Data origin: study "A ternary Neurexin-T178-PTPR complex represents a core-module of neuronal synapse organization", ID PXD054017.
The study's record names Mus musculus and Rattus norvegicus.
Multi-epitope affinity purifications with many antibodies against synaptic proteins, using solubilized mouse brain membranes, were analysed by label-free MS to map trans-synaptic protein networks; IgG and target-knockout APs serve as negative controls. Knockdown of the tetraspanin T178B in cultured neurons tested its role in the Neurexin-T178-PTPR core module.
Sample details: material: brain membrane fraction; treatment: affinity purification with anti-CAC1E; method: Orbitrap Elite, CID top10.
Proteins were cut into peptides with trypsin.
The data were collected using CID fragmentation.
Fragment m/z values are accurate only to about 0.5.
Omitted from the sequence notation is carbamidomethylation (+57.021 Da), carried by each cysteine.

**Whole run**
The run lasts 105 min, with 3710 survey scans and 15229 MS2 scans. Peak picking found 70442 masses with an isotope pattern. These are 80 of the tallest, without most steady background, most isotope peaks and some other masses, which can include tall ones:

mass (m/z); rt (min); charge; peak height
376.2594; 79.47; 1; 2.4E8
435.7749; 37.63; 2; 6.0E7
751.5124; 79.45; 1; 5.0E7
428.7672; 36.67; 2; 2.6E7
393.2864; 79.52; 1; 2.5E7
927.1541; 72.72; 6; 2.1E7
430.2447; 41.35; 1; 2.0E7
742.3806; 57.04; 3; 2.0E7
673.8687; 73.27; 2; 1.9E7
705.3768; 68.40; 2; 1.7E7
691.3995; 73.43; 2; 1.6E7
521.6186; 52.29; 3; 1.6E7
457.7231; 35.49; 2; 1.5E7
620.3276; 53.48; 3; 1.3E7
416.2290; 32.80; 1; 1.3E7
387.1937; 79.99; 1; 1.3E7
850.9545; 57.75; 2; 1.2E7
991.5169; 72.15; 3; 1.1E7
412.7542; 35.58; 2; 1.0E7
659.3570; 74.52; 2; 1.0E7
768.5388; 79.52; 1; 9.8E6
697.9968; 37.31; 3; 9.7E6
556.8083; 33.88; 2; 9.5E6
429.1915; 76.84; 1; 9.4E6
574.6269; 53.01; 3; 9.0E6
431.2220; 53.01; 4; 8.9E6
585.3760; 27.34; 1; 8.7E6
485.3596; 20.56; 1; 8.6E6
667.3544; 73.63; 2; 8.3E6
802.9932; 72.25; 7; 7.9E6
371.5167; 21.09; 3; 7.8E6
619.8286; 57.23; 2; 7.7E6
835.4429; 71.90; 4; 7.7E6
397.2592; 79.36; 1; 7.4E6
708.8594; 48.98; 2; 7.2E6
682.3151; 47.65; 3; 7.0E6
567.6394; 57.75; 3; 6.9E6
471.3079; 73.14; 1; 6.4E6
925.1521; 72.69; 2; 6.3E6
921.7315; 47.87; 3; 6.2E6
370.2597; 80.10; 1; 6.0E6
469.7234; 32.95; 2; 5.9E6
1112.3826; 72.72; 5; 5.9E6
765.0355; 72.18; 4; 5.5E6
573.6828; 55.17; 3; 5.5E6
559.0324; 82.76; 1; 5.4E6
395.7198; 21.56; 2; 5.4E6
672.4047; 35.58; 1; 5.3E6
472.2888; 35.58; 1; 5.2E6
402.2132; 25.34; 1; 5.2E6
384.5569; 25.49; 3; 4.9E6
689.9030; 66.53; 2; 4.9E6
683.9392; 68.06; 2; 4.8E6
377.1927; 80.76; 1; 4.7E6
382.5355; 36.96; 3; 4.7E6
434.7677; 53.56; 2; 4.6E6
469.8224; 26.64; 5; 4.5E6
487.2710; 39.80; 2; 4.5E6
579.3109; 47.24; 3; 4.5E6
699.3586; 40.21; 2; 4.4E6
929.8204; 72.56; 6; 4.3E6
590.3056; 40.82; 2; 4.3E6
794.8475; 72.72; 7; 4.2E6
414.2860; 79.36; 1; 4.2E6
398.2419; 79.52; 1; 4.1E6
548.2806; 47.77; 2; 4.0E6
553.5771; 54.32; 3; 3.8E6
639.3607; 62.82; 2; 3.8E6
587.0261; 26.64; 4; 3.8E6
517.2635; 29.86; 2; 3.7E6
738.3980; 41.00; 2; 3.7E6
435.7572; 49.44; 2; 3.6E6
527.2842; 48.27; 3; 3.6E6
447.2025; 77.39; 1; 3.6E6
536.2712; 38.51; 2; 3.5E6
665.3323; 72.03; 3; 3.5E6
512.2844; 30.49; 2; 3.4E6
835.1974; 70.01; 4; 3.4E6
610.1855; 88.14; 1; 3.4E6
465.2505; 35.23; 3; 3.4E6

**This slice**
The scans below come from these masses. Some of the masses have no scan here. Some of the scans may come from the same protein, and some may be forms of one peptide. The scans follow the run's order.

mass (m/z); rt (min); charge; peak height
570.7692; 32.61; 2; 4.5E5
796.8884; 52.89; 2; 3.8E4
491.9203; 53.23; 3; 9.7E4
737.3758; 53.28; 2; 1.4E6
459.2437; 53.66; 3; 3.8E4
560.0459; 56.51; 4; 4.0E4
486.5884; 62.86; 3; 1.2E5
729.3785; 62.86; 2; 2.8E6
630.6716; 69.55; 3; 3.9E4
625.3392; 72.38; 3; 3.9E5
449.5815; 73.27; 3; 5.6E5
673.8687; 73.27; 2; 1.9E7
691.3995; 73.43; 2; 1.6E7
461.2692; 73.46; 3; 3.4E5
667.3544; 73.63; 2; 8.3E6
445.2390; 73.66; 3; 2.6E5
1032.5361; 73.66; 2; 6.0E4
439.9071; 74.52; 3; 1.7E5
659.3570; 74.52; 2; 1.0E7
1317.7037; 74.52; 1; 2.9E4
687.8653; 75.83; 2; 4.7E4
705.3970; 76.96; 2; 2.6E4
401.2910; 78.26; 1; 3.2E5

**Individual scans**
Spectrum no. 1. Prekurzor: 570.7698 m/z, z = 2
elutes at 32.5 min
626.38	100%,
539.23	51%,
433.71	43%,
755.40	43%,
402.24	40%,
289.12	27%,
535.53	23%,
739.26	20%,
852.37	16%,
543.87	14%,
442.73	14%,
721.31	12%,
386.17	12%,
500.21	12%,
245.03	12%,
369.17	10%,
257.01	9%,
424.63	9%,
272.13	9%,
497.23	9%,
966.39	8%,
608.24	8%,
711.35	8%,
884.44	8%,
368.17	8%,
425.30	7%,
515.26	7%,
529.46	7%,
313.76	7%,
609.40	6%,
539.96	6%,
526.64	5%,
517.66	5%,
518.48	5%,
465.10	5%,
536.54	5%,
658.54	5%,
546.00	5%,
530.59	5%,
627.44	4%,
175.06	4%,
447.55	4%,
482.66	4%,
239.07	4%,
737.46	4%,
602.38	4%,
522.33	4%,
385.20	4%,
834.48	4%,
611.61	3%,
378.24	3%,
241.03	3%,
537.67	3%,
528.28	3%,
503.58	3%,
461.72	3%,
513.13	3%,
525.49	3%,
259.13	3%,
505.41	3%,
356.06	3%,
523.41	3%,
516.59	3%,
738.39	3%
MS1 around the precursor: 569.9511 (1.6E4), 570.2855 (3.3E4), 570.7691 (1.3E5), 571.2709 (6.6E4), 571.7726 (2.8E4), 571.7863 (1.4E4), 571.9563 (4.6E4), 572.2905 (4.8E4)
Best match: [Formyl]-LDEESHINR
Confidence: 90%
Source protein: Voltage-dependent R-type calcium channel subunit alpha-1E (Cacna1e, Q61290, Mus musculus)
What each peak is:
626.38	y5
539.23	y4
433.71	y7-18^2
755.40	y6
402.24	y3
289.12	y2
739.26	b6
852.37	b7
442.73	y7^2
721.31	b6-18
386.17	b3
500.21	y8^2
369.17	y6-18^2 or b3-17
257.01	b2
272.13	y2-17
497.23	b4-18
966.39	b8
608.24	y5-18
884.44	y7
368.17	b3-18
515.26	b4
313.76	y5^2
627.44	y5+i
175.06	y1
239.07	b2-18
522.33	y4-17
385.20	y3-17
378.24	y6^2

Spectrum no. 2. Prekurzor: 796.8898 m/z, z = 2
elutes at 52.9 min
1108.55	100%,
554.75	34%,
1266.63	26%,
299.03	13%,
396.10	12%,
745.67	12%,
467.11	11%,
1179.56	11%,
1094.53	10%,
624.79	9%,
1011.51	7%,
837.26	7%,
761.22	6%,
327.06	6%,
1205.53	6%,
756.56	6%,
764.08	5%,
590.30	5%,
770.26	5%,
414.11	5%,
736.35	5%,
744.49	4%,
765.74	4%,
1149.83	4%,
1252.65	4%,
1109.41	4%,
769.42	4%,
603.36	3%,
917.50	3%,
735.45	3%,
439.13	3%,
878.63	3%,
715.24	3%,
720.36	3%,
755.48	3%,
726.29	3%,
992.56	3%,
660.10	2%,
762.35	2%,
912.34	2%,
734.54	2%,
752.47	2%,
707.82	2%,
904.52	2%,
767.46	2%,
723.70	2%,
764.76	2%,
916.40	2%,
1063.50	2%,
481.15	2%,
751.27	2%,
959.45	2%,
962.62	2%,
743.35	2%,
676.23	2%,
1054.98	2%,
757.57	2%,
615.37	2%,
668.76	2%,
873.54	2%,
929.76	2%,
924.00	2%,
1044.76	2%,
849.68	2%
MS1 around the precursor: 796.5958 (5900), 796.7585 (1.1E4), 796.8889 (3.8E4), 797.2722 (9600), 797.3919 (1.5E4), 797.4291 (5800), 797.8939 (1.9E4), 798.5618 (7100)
Best match: YYTAPCTYELALK
Confidence: 99%
Source protein: Voltage-dependent R-type calcium channel subunit alpha-1E (Cacna1e, Q61290, Mus musculus)
What each peak is:
1266.63	y11
299.03	a2
1094.53	y9
624.79	y11-18^2
327.06	b2
736.35	y6

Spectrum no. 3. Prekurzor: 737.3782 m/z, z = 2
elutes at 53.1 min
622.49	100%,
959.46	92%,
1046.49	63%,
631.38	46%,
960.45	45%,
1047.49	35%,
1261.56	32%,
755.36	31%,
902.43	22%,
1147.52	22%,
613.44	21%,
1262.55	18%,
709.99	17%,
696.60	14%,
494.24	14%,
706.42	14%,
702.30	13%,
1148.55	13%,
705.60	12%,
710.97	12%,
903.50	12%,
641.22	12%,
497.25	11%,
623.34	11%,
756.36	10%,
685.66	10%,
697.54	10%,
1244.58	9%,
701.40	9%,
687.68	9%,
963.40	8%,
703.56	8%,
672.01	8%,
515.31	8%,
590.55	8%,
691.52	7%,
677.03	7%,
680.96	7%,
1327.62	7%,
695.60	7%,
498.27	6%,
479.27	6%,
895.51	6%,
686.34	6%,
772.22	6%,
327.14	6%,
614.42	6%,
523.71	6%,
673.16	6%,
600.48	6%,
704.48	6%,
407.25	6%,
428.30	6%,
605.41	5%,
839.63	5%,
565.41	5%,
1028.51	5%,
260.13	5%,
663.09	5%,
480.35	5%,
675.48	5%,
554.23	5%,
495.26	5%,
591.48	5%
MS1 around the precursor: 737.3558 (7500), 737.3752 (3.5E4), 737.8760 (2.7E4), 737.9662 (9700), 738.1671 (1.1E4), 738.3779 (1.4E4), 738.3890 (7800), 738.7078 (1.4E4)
Best match: LVNTSGFNM[Oxidation]SFLK
Confidence: 99%
Source protein: Voltage-dependent R-type calcium channel subunit alpha-1E (Cacna1e, Q61290, Mus musculus)
What each peak is:
622.49	y11-18^2
959.46	y8
1046.49	y9
631.38	y11^2
960.45	y8+i
1047.49	y9+i
1261.56	y11
755.36	y6
902.43	y7
1147.52	y10
1262.55	y11+i
494.24	y4
702.30	b7-17
1148.55	y10+i
903.50	y7+i
641.22	y5
497.25	b5-18
756.36	y6+i
1244.58	y11-17
701.40	b7-18
963.40	b9-17
672.01	y12-18^2
515.31	b5
680.96	y12^2
1327.62	b12
327.14	b3
523.71	y9^2
407.25	y3
428.30	b4
1028.51	y9-18
260.13	y2
554.23	b6-18
495.26	y4+i

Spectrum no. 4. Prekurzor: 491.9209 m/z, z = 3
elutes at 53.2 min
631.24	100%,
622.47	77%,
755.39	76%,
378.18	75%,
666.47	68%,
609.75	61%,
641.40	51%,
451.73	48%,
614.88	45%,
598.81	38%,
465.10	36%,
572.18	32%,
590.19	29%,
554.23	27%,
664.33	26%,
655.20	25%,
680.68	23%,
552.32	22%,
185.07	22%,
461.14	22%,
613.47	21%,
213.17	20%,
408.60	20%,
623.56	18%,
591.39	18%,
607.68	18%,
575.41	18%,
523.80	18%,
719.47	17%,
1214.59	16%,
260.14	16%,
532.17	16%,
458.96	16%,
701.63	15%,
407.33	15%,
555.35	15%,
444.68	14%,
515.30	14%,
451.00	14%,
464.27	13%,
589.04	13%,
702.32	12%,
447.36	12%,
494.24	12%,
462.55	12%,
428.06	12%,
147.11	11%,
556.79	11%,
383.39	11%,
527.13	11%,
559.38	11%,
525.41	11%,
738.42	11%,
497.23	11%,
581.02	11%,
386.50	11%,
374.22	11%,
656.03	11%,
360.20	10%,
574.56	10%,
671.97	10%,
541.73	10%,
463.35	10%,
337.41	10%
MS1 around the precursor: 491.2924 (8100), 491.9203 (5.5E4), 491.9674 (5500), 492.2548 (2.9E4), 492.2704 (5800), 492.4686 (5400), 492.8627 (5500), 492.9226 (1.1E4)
The same neutral mass as scan 3, at another charge and at about the same time. Recurring here: that scan's b5, y2, y3, y4, y5, y6, y9^2 and y11^2.
Best match: LVNTSGFNM[Oxidation]SFLK
Confidence: 99%
Source protein: Voltage-dependent R-type calcium channel subunit alpha-1E (Cacna1e, Q61290, Mus musculus)
What each peak is:
631.24	y11^2
622.47	y11-18^2
755.39	y6
378.18	y6^2
641.40	y5
451.73	y7^2
598.81	b11-18^2
572.18	b6
664.33	b12^2
185.07	a2
213.17	b2
607.68	b11^2
523.80	y9^2
719.47	b7
1214.59	b11
260.14	y2
407.33	y3
515.30	b5
494.24	y4
428.06	b4
147.11	y1
525.41	b10-18^2
497.23	b5-18
360.20	b7^2
574.56	y10^2

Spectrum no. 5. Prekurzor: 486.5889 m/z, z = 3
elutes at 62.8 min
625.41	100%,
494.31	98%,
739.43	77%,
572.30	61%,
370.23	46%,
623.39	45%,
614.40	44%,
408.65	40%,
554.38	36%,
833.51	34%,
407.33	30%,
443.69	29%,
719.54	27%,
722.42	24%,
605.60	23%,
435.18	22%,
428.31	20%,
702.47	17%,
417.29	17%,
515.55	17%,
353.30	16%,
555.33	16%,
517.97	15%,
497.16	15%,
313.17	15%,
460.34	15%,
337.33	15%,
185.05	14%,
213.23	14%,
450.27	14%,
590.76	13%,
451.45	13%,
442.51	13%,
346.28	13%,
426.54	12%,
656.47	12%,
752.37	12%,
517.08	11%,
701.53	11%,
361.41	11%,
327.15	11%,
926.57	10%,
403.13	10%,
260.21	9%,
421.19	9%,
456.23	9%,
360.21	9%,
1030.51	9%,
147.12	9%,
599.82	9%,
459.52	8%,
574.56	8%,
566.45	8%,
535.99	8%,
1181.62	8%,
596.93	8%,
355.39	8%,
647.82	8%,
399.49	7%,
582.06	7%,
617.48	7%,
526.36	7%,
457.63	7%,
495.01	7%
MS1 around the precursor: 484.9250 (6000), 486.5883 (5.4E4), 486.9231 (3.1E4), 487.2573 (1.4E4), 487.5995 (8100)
Compared with scan 4, the neutral mass is about 16.00 Da lighter. Shared peaks include scan 4's b4, b6, b7, b7^2, y1, y2, y3 and y4. Moved by the same mass, divided by the ion's charge: that scan's b11^2 to 599.82, b12^2 to 656.47, y5 to 625.41, y6 to 739.43, y6^2 to 370.23.
Best match: LVNTSGFNMSFLK
Confidence: 99%
Source protein: Voltage-dependent R-type calcium channel subunit alpha-1E (Cacna1e, Q61290, Mus musculus)
What each peak is:
625.41	y5
494.31	y4
739.43	y6
572.30	b6
370.23	y6^2
623.39	y11^2
614.40	y11-18^2
554.38	b6-18
833.51	b8
407.33	y3
443.69	y7^2
719.54	b7
722.42	y6-17
428.31	b4
417.29	b8^2
555.33	b6-18+i
213.23	b2
656.47	b12^2
361.41	y6-18^2
327.15	b3
260.21	y2
360.21	b7^2
1030.51	y9
147.12	y1
599.82	b11^2
566.45	y10^2
1181.62	b11-17
526.36	b10^2

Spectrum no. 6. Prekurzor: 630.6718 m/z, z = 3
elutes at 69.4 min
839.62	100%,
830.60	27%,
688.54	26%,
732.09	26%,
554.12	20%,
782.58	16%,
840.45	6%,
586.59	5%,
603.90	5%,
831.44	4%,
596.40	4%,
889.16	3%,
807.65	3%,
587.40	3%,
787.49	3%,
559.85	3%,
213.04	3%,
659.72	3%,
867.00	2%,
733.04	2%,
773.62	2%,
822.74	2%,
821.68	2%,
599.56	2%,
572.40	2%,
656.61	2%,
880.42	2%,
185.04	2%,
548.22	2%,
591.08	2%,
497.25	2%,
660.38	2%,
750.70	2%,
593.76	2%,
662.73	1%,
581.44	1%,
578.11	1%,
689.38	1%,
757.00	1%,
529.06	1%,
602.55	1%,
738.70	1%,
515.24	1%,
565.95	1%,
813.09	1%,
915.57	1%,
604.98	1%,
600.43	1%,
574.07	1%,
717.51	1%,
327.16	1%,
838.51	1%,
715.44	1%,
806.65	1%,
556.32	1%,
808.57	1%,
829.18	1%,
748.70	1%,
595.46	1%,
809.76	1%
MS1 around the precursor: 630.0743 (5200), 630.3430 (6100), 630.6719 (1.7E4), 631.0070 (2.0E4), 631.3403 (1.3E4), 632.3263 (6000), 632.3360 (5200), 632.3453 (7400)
Relative to scan 3, this peptide measures about 416.25 Da heavier. Shifted by that mass, divided by the ion's charge: that scan's y9^2 to 732.09 (y12^2 here), y11^2 to 839.62 (y14^2 here), y12^2 to 889.16 (y15^2 here).
Best match: LVNTSGFNM[Oxidation]SFLKLFR
Confidence: 99%
Source protein: Voltage-dependent R-type calcium channel subunit alpha-1E (Cacna1e, Q61290, Mus musculus)
What each peak is:
839.62	y14^2
830.60	y14-18^2
688.54	y11^2
732.09	y12^2
554.12	y14-18^3 or b6-18
782.58	y13^2
586.59	y9^2
889.16	y15^2
213.04	b2
773.62	y13-18^2

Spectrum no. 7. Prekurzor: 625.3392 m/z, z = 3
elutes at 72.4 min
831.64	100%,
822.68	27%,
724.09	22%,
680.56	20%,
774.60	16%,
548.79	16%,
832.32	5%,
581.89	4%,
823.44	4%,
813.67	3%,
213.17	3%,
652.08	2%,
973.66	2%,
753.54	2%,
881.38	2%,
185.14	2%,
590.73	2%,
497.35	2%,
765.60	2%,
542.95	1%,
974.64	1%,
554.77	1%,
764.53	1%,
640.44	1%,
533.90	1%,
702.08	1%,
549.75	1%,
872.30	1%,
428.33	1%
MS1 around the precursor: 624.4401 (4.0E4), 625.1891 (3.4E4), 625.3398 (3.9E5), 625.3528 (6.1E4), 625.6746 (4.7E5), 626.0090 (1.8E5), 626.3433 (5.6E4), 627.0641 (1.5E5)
Compared with scan 6, the neutral mass is about 16.00 Da lighter. Shared peaks include scan 6's b2. Shifted by that mass, divided by the ion's charge: that scan's y11^2 to 680.56, y12^2 to 724.09, y13^2 to 774.60, y14^2 to 831.64, y15^2 to 881.38.
Best match: LVNTSGFNMSFLKLFR
Confidence: 90%
Source protein: Voltage-dependent R-type calcium channel subunit alpha-1E (Cacna1e, Q61290, Mus musculus)
What each peak is:
831.64	y14^2
822.68	y14-18^2
724.09	y12^2
680.56	y11^2
774.60	y13^2
548.79	y14-18^3
213.17	b2
652.08	y10^2
881.38	y15^2

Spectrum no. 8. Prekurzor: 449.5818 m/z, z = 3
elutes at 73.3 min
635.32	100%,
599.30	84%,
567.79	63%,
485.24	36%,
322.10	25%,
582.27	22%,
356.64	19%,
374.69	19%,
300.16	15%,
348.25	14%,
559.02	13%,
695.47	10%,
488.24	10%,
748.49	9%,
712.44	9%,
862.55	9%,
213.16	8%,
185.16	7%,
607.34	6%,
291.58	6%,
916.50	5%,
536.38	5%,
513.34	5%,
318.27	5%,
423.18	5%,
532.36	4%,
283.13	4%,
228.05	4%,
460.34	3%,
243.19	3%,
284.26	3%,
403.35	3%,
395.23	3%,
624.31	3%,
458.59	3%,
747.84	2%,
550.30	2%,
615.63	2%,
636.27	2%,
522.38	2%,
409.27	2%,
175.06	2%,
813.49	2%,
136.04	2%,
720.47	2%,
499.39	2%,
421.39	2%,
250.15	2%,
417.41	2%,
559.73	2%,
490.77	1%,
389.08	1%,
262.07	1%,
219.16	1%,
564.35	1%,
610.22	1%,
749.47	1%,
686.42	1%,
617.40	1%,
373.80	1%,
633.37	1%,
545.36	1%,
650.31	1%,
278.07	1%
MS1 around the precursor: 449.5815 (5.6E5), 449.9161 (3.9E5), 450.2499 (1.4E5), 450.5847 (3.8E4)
Best match: VIAFGFLNYFR
Confidence: 99%
Source protein: Voltage-dependent R-type calcium channel subunit alpha-1E (Cacna1e, Q61290, Mus musculus)
What each peak is:
635.32	b6
599.30	y4
567.79	y9^2
485.24	y3
322.10	y2
582.27	y4-17
356.64	y5^2
374.69	b7^2
300.16	y4^2
488.24	b5
748.49	b7
712.44	y5
862.55	b8
213.16	b2
185.16	a2
916.50	y7
513.34	b9^2
318.27	b6^2
532.36	y8^2
243.19	y3^2
624.31	y10^2
636.27	b6+i
175.06	y1
749.47	b7+i

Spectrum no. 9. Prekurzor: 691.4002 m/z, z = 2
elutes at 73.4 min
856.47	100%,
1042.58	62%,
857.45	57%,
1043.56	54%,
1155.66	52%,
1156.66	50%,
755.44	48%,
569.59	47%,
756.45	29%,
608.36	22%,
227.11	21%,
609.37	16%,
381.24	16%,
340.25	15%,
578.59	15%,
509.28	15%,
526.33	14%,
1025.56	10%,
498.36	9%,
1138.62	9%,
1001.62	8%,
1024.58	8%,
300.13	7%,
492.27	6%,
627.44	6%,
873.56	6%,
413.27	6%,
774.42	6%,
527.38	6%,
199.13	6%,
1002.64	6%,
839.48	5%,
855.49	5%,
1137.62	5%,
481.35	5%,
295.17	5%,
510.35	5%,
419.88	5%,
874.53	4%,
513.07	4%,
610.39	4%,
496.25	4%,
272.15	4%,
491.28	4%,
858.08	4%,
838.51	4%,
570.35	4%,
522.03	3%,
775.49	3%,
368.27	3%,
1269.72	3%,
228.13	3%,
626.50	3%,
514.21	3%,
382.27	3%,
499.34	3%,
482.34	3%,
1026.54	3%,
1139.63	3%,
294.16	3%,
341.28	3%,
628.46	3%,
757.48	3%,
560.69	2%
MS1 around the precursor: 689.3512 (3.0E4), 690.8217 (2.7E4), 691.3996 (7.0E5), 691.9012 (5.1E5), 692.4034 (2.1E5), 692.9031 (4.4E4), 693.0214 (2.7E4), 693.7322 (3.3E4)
Best match: ILLWTFVQSFK
Confidence: 99%
Source protein: Voltage-dependent R-type calcium channel subunit alpha-1E (Cacna1e, Q61290, Mus musculus) (or a close relative)
What each peak is:
856.47	y7
1042.58	y8
857.45	y7+i
1155.66	y9
755.44	y6
608.36	y5
227.11	b2
381.24	y3
340.25	b3
578.59	y9^2
509.28	y4
526.33	b4
1025.56	y8-17
498.36	a4
1138.62	y9-17
1001.62	b8
1024.58	y8-18
492.27	y4-17
627.44	b5
873.56	b7
774.42	b6
527.38	b4+i
199.13	a2
1002.64	b8+i
839.48	y7-17
855.49	b7-18
1137.62	y9-18
510.35	y4+i
491.28	y4-18
838.51	y7-18
775.49	b6+i
382.27	y3+i
1026.54	y8-17+i
1139.63	y9-17+i
294.16	y2
628.46	b5+i

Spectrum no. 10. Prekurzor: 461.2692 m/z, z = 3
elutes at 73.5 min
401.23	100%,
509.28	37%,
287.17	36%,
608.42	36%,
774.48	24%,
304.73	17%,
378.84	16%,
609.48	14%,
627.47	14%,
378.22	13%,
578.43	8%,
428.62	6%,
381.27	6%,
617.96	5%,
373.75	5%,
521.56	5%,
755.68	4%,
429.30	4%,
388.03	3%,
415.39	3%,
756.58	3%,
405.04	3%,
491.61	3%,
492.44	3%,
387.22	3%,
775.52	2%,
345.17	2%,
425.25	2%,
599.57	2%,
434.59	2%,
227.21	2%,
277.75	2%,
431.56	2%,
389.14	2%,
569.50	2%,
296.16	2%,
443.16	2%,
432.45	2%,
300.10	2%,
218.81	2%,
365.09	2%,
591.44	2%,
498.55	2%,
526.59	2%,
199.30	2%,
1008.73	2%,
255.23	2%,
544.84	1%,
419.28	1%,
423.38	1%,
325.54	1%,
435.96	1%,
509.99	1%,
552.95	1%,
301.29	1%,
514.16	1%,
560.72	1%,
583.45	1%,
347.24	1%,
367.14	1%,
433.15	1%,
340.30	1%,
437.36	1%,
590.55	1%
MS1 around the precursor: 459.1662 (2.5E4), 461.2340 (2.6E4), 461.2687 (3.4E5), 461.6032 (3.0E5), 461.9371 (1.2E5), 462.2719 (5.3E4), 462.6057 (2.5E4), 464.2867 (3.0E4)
The same neutral mass as scan 9, in a different charge state and at about the same time. Recurring here: scan 9's b2, b5, b6, y3, y4, y5 and y9^2.
Best match: ILLWTFVQSFK
Confidence: 99%
Source protein: Voltage-dependent R-type calcium channel subunit alpha-1E (Cacna1e, Q61290, Mus musculus) (or a close relative)
What each peak is:
509.28	y4
608.42	y5
774.48	b6
304.73	y5^2
609.48	y5+i
627.47	b5
378.22	y6^2
578.43	y9^2
381.27	y3
388.03	b6^2
775.52	b6+i
227.21	b2
569.50	y9-18^2

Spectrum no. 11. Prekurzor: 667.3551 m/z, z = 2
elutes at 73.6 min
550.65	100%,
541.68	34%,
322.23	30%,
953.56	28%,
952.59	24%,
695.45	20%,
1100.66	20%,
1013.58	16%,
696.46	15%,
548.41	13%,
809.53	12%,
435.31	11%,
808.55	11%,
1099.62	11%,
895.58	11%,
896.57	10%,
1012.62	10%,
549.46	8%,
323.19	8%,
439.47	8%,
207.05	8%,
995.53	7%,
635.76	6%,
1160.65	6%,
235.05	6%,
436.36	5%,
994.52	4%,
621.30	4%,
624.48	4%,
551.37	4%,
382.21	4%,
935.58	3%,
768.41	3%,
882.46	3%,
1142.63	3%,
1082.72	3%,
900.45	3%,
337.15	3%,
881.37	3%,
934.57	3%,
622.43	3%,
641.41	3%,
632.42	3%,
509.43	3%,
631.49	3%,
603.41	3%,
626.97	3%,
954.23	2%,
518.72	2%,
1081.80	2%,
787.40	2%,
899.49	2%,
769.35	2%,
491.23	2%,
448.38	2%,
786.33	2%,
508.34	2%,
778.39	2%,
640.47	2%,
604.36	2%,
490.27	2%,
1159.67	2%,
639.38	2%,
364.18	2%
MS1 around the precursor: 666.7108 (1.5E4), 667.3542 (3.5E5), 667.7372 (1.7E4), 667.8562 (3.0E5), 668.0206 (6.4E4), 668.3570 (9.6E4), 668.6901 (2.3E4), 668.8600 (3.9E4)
Best match: SFFGSLM[Oxidation]LLFR
Confidence: 99%
Source protein: Voltage-dependent R-type calcium channel subunit alpha-1E (Cacna1e, Q61290, Mus musculus)
What each peak is:
550.65	y9^2
541.68	y9-18^2
322.23	y2
952.59	y8
695.45	y5
548.41	y4
435.31	y3
808.55	y6
1099.62	y9
895.58	y7
1012.62	b9
235.05	b2
994.52	b9-18
621.30	b6-18
382.21	b3
935.58	y8-17
768.41	b7-18
1082.72	y9-17
934.57	y8-18
899.49	b8
448.38	y7^2
786.33	b7
508.34	b5-18
1159.67	b10
639.38	b6
364.18	b3-18

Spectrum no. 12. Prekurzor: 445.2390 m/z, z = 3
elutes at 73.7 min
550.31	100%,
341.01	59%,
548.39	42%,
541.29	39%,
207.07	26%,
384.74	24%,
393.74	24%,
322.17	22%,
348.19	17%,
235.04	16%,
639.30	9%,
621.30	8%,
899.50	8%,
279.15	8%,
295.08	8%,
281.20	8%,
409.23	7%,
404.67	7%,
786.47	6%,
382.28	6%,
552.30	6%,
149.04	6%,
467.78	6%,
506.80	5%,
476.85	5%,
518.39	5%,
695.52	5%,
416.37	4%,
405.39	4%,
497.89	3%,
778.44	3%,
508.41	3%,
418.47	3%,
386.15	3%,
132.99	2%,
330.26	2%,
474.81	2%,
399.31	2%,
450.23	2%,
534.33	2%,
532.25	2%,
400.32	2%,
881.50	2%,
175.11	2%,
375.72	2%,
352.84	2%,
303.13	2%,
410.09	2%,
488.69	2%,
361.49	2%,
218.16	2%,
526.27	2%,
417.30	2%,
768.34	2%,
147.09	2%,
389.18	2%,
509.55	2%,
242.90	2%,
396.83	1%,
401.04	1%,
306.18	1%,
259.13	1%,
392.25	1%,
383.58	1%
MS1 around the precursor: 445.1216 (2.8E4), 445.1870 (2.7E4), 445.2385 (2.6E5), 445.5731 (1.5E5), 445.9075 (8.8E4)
Same neutral mass as scan 11, at another charge and at about the same time. Shared peaks include that scan's b3, b6, b7, b8, y2, y4, y5 and y9^2.
Best match: SFFGSLM[Oxidation]LLFR
Confidence: 99%
Source protein: Voltage-dependent R-type calcium channel subunit alpha-1E (Cacna1e, Q61290, Mus musculus)
What each peak is:
550.31	y9^2
548.39	y4
541.29	y9-18^2
207.07	a2
384.74	b7-18^2
393.74	b7^2
322.17	y2
348.19	y5^2
235.04	b2
639.30	b6
621.30	b6-18
899.50	b8
786.47	b7
382.28	b3
506.80	b9^2
476.85	y8^2
695.52	y5
497.89	b9-18^2
450.23	b8^2
881.50	b8-18
175.11	y1
526.27	b5

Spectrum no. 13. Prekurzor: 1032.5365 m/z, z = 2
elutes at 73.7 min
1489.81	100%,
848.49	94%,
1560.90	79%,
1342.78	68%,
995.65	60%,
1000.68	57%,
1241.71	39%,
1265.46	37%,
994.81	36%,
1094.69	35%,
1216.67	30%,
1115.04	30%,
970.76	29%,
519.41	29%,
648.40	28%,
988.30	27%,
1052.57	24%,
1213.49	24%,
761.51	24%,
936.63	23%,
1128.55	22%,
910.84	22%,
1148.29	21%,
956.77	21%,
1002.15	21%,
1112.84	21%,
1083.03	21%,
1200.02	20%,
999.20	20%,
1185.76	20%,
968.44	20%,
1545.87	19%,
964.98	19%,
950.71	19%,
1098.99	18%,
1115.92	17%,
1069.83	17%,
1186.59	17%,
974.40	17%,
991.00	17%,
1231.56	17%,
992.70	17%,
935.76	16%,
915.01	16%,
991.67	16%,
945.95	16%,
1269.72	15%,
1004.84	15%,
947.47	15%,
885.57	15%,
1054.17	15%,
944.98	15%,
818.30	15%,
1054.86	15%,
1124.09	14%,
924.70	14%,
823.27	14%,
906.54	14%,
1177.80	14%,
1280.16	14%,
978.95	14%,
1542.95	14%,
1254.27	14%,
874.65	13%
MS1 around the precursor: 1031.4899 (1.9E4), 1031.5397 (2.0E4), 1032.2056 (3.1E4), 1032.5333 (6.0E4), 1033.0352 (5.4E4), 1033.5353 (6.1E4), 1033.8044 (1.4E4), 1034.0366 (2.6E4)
Best match: YLNIAFTM[Oxidation]VFSLECVLK
Confidence: 99%
Source protein: Voltage-dependent R-type calcium channel subunit alpha-1E (Cacna1e, Q61290, Mus musculus)
What each peak is:
1489.81	y12
848.49	y7
1560.90	y13
1342.78	y11
995.65	y8
1241.71	y10
1094.69	y9
1216.67	b10
519.41	y4
648.40	y5
1052.57	b9-17
761.51	y6
1545.87	b13

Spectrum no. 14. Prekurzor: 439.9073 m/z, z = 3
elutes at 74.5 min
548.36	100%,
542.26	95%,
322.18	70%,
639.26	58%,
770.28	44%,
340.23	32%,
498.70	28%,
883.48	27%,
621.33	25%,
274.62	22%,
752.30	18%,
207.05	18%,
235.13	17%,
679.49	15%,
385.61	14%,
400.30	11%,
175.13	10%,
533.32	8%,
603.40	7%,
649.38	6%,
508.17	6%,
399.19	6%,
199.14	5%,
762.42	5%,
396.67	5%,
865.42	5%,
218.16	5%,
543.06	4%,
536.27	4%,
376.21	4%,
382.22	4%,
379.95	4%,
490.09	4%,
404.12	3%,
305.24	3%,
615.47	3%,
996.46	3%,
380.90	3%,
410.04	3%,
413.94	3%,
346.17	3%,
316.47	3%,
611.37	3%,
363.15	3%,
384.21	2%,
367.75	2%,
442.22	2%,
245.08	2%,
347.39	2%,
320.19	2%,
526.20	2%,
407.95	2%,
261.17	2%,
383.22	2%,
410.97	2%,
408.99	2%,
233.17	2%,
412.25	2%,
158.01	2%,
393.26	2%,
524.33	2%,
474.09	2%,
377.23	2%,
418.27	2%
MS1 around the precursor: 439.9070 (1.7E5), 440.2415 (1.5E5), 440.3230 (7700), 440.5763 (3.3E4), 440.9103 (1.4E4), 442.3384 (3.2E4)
Against scan 12, the neutral mass is about 16.00 Da lighter. Shared peaks include that scan's b2, b3, b5, b6, y1, y2 and y4. Moved by the same mass, divided by the ion's charge: that scan's b7 to 770.28, b7^2 to 385.61, b8 to 883.48, b8^2 to 442.22, b9^2 to 498.70.
Best match: SFFGSLMLLFR
Confidence: 99%
Source protein: Voltage-dependent R-type calcium channel subunit alpha-1E (Cacna1e, Q61290, Mus musculus)
What each peak is:
548.36	y4
542.26	y9^2
322.18	y2
639.26	b6
770.28	b7
340.23	y5^2
498.70	b9^2
883.48	b8
621.33	b6-18
274.62	y4^2
752.30	b7-18
207.05	a2
235.13	b2
679.49	y5
385.61	b7^2
175.13	y1
533.32	y9-18^2
396.67	y6^2
865.42	b8-18
382.22	b3
996.46	b9
442.22	b8^2
320.19	b6^2
526.20	b5

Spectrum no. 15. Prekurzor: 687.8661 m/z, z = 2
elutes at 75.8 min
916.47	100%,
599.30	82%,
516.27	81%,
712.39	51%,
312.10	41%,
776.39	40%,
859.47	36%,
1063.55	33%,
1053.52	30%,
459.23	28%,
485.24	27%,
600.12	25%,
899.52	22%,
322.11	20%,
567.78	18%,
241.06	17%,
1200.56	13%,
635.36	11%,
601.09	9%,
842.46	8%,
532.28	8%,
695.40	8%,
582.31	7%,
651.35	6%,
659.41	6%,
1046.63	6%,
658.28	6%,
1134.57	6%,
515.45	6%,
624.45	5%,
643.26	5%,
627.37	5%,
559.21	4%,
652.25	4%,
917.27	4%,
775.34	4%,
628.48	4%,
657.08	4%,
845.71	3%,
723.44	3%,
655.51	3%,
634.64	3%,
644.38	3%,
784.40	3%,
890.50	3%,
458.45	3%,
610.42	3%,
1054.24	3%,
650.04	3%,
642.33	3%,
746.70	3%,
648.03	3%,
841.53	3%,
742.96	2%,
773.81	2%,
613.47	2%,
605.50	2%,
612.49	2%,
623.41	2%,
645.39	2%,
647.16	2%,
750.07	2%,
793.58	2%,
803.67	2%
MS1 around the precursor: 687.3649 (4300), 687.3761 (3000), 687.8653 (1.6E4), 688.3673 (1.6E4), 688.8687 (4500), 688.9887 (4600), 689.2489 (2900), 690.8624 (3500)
Compared with scan 8, this peptide measures about 27.99 Da heavier. Shared peaks include scan 8's y2, y3, y4, y5, y7, y8^2, y9^2 and y10^2. Moved by the same mass: that scan's b2 to 241.06, b5 to 516.27, b7 to 776.39, b8 to 890.50.
Best match: [Formyl]-VIAFGFLNYFR
Confidence: 90%
Source protein: Voltage-dependent R-type calcium channel subunit alpha-1E (Cacna1e, Q61290, Mus musculus)
What each peak is:
916.47	y7
599.30	y4
516.27	b5
712.39	y5
312.10	b3
776.39	b7
859.47	y6
1063.55	y8
1053.52	b9
459.23	b4
485.24	y3
600.12	y4+i
899.52	y7-17
322.11	y2
567.78	y9^2
241.06	b2
1200.56	b10
635.36	a6
842.46	y6-17
532.28	y8^2
695.40	y5-17
582.31	y4-17
1134.57	y9
624.45	y10^2
917.27	y7+i
890.50	b8

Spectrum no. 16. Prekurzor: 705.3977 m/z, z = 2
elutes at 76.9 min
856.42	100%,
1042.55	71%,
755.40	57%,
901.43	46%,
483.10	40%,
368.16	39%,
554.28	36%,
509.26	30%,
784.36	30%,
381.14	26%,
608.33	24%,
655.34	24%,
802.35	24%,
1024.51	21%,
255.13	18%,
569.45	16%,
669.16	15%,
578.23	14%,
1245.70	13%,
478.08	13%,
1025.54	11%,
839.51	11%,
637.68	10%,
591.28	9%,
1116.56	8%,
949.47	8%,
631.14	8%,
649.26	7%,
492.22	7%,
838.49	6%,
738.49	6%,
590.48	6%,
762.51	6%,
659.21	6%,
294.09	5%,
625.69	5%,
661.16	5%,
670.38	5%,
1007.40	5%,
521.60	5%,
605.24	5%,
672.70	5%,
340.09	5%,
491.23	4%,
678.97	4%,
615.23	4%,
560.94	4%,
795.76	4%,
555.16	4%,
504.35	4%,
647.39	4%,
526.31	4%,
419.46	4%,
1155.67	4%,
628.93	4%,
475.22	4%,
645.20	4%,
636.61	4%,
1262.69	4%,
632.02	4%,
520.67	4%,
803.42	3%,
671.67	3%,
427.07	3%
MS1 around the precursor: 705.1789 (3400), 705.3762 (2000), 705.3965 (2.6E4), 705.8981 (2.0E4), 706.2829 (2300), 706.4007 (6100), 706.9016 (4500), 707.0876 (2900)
Compared with scan 9, the neutral mass is about 27.99 Da heavier. Recurring here: scan 9's y3, y4, y5, y6, y7, y8, y9 and y9^2. Moved by the same mass: scan 9's b2 to 255.13, b3 to 368.16, b4 to 554.28, b5 to 655.34, b6 to 802.35.
Best match: [Formyl]-ILLWTFVQSFK
Confidence: 90%
Source protein: Voltage-dependent R-type calcium channel subunit alpha-1E (Cacna1e, Q61290, Mus musculus) (or a close relative)
What each peak is:
856.42	y7
1042.55	y8
755.40	y6
901.43	b7
368.16	b3
554.28	b4
509.26	y4
784.36	b6-18
381.14	y3
608.33	y5
655.34	b5
802.35	b6
1024.51	y8-18
255.13	b2
569.45	y9-18^2
578.23	y9^2
1245.70	b10-18
1025.54	y8-18+i
591.28	y5-17
1116.56	b9
492.22	y4-17
838.49	y7-18
294.09	y2
491.23	y4-18
555.16	b4+i
526.31	a4
1155.67	y9
803.42	b6+i

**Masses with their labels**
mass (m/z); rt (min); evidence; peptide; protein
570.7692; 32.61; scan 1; [Formyl]-LDEESHINR; Cacna1e
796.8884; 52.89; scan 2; YYTAPCTYELALK; Cacna1e
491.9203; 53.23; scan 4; LVNTSGFNM[Oxidation]SFLK; Cacna1e
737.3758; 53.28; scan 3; LVNTSGFNM[Oxidation]SFLK; Cacna1e
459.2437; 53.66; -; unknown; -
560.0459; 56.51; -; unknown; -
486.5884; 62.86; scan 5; LVNTSGFNMSFLK; Cacna1e
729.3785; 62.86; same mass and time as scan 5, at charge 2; LVNTSGFNMSFLK; Cacna1e
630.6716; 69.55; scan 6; LVNTSGFNM[Oxidation]SFLKLFR; Cacna1e
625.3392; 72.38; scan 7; LVNTSGFNMSFLKLFR; Cacna1e
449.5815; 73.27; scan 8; VIAFGFLNYFR; Cacna1e
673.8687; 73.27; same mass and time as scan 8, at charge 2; VIAFGFLNYFR; Cacna1e
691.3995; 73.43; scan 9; ILLWTFVQSFK; Cacna1e (or a close relative)
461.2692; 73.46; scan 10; ILLWTFVQSFK; Cacna1e (or a close relative)
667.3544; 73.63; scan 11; SFFGSLM[Oxidation]LLFR; Cacna1e
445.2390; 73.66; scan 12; SFFGSLM[Oxidation]LLFR; Cacna1e
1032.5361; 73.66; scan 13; YLNIAFTM[Oxidation]VFSLECVLK; Cacna1e
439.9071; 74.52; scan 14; SFFGSLMLLFR; Cacna1e
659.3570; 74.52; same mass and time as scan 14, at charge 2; SFFGSLMLLFR; Cacna1e
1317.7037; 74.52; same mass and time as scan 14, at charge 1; SFFGSLMLLFR; Cacna1e
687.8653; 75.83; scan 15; [Formyl]-VIAFGFLNYFR; Cacna1e
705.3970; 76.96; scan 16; [Formyl]-ILLWTFVQSFK; Cacna1e (or a close relative)
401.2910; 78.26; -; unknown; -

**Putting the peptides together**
- Scans 1, 2, 3, 4, 5, 6, 7, 8, 9, 10, 11, 12, 13, 14, 15 and 16: 8 peptides of Voltage-dependent R-type calcium channel subunit alpha-1E (Cacna1e, Q61290, Mus musculus). These scans cover residues 1502-1542, 1567-1582, 1598-1608, 1637-1645 and 1651-1661 of its 2272 residues. 1 of the peptides could also come from a close relative.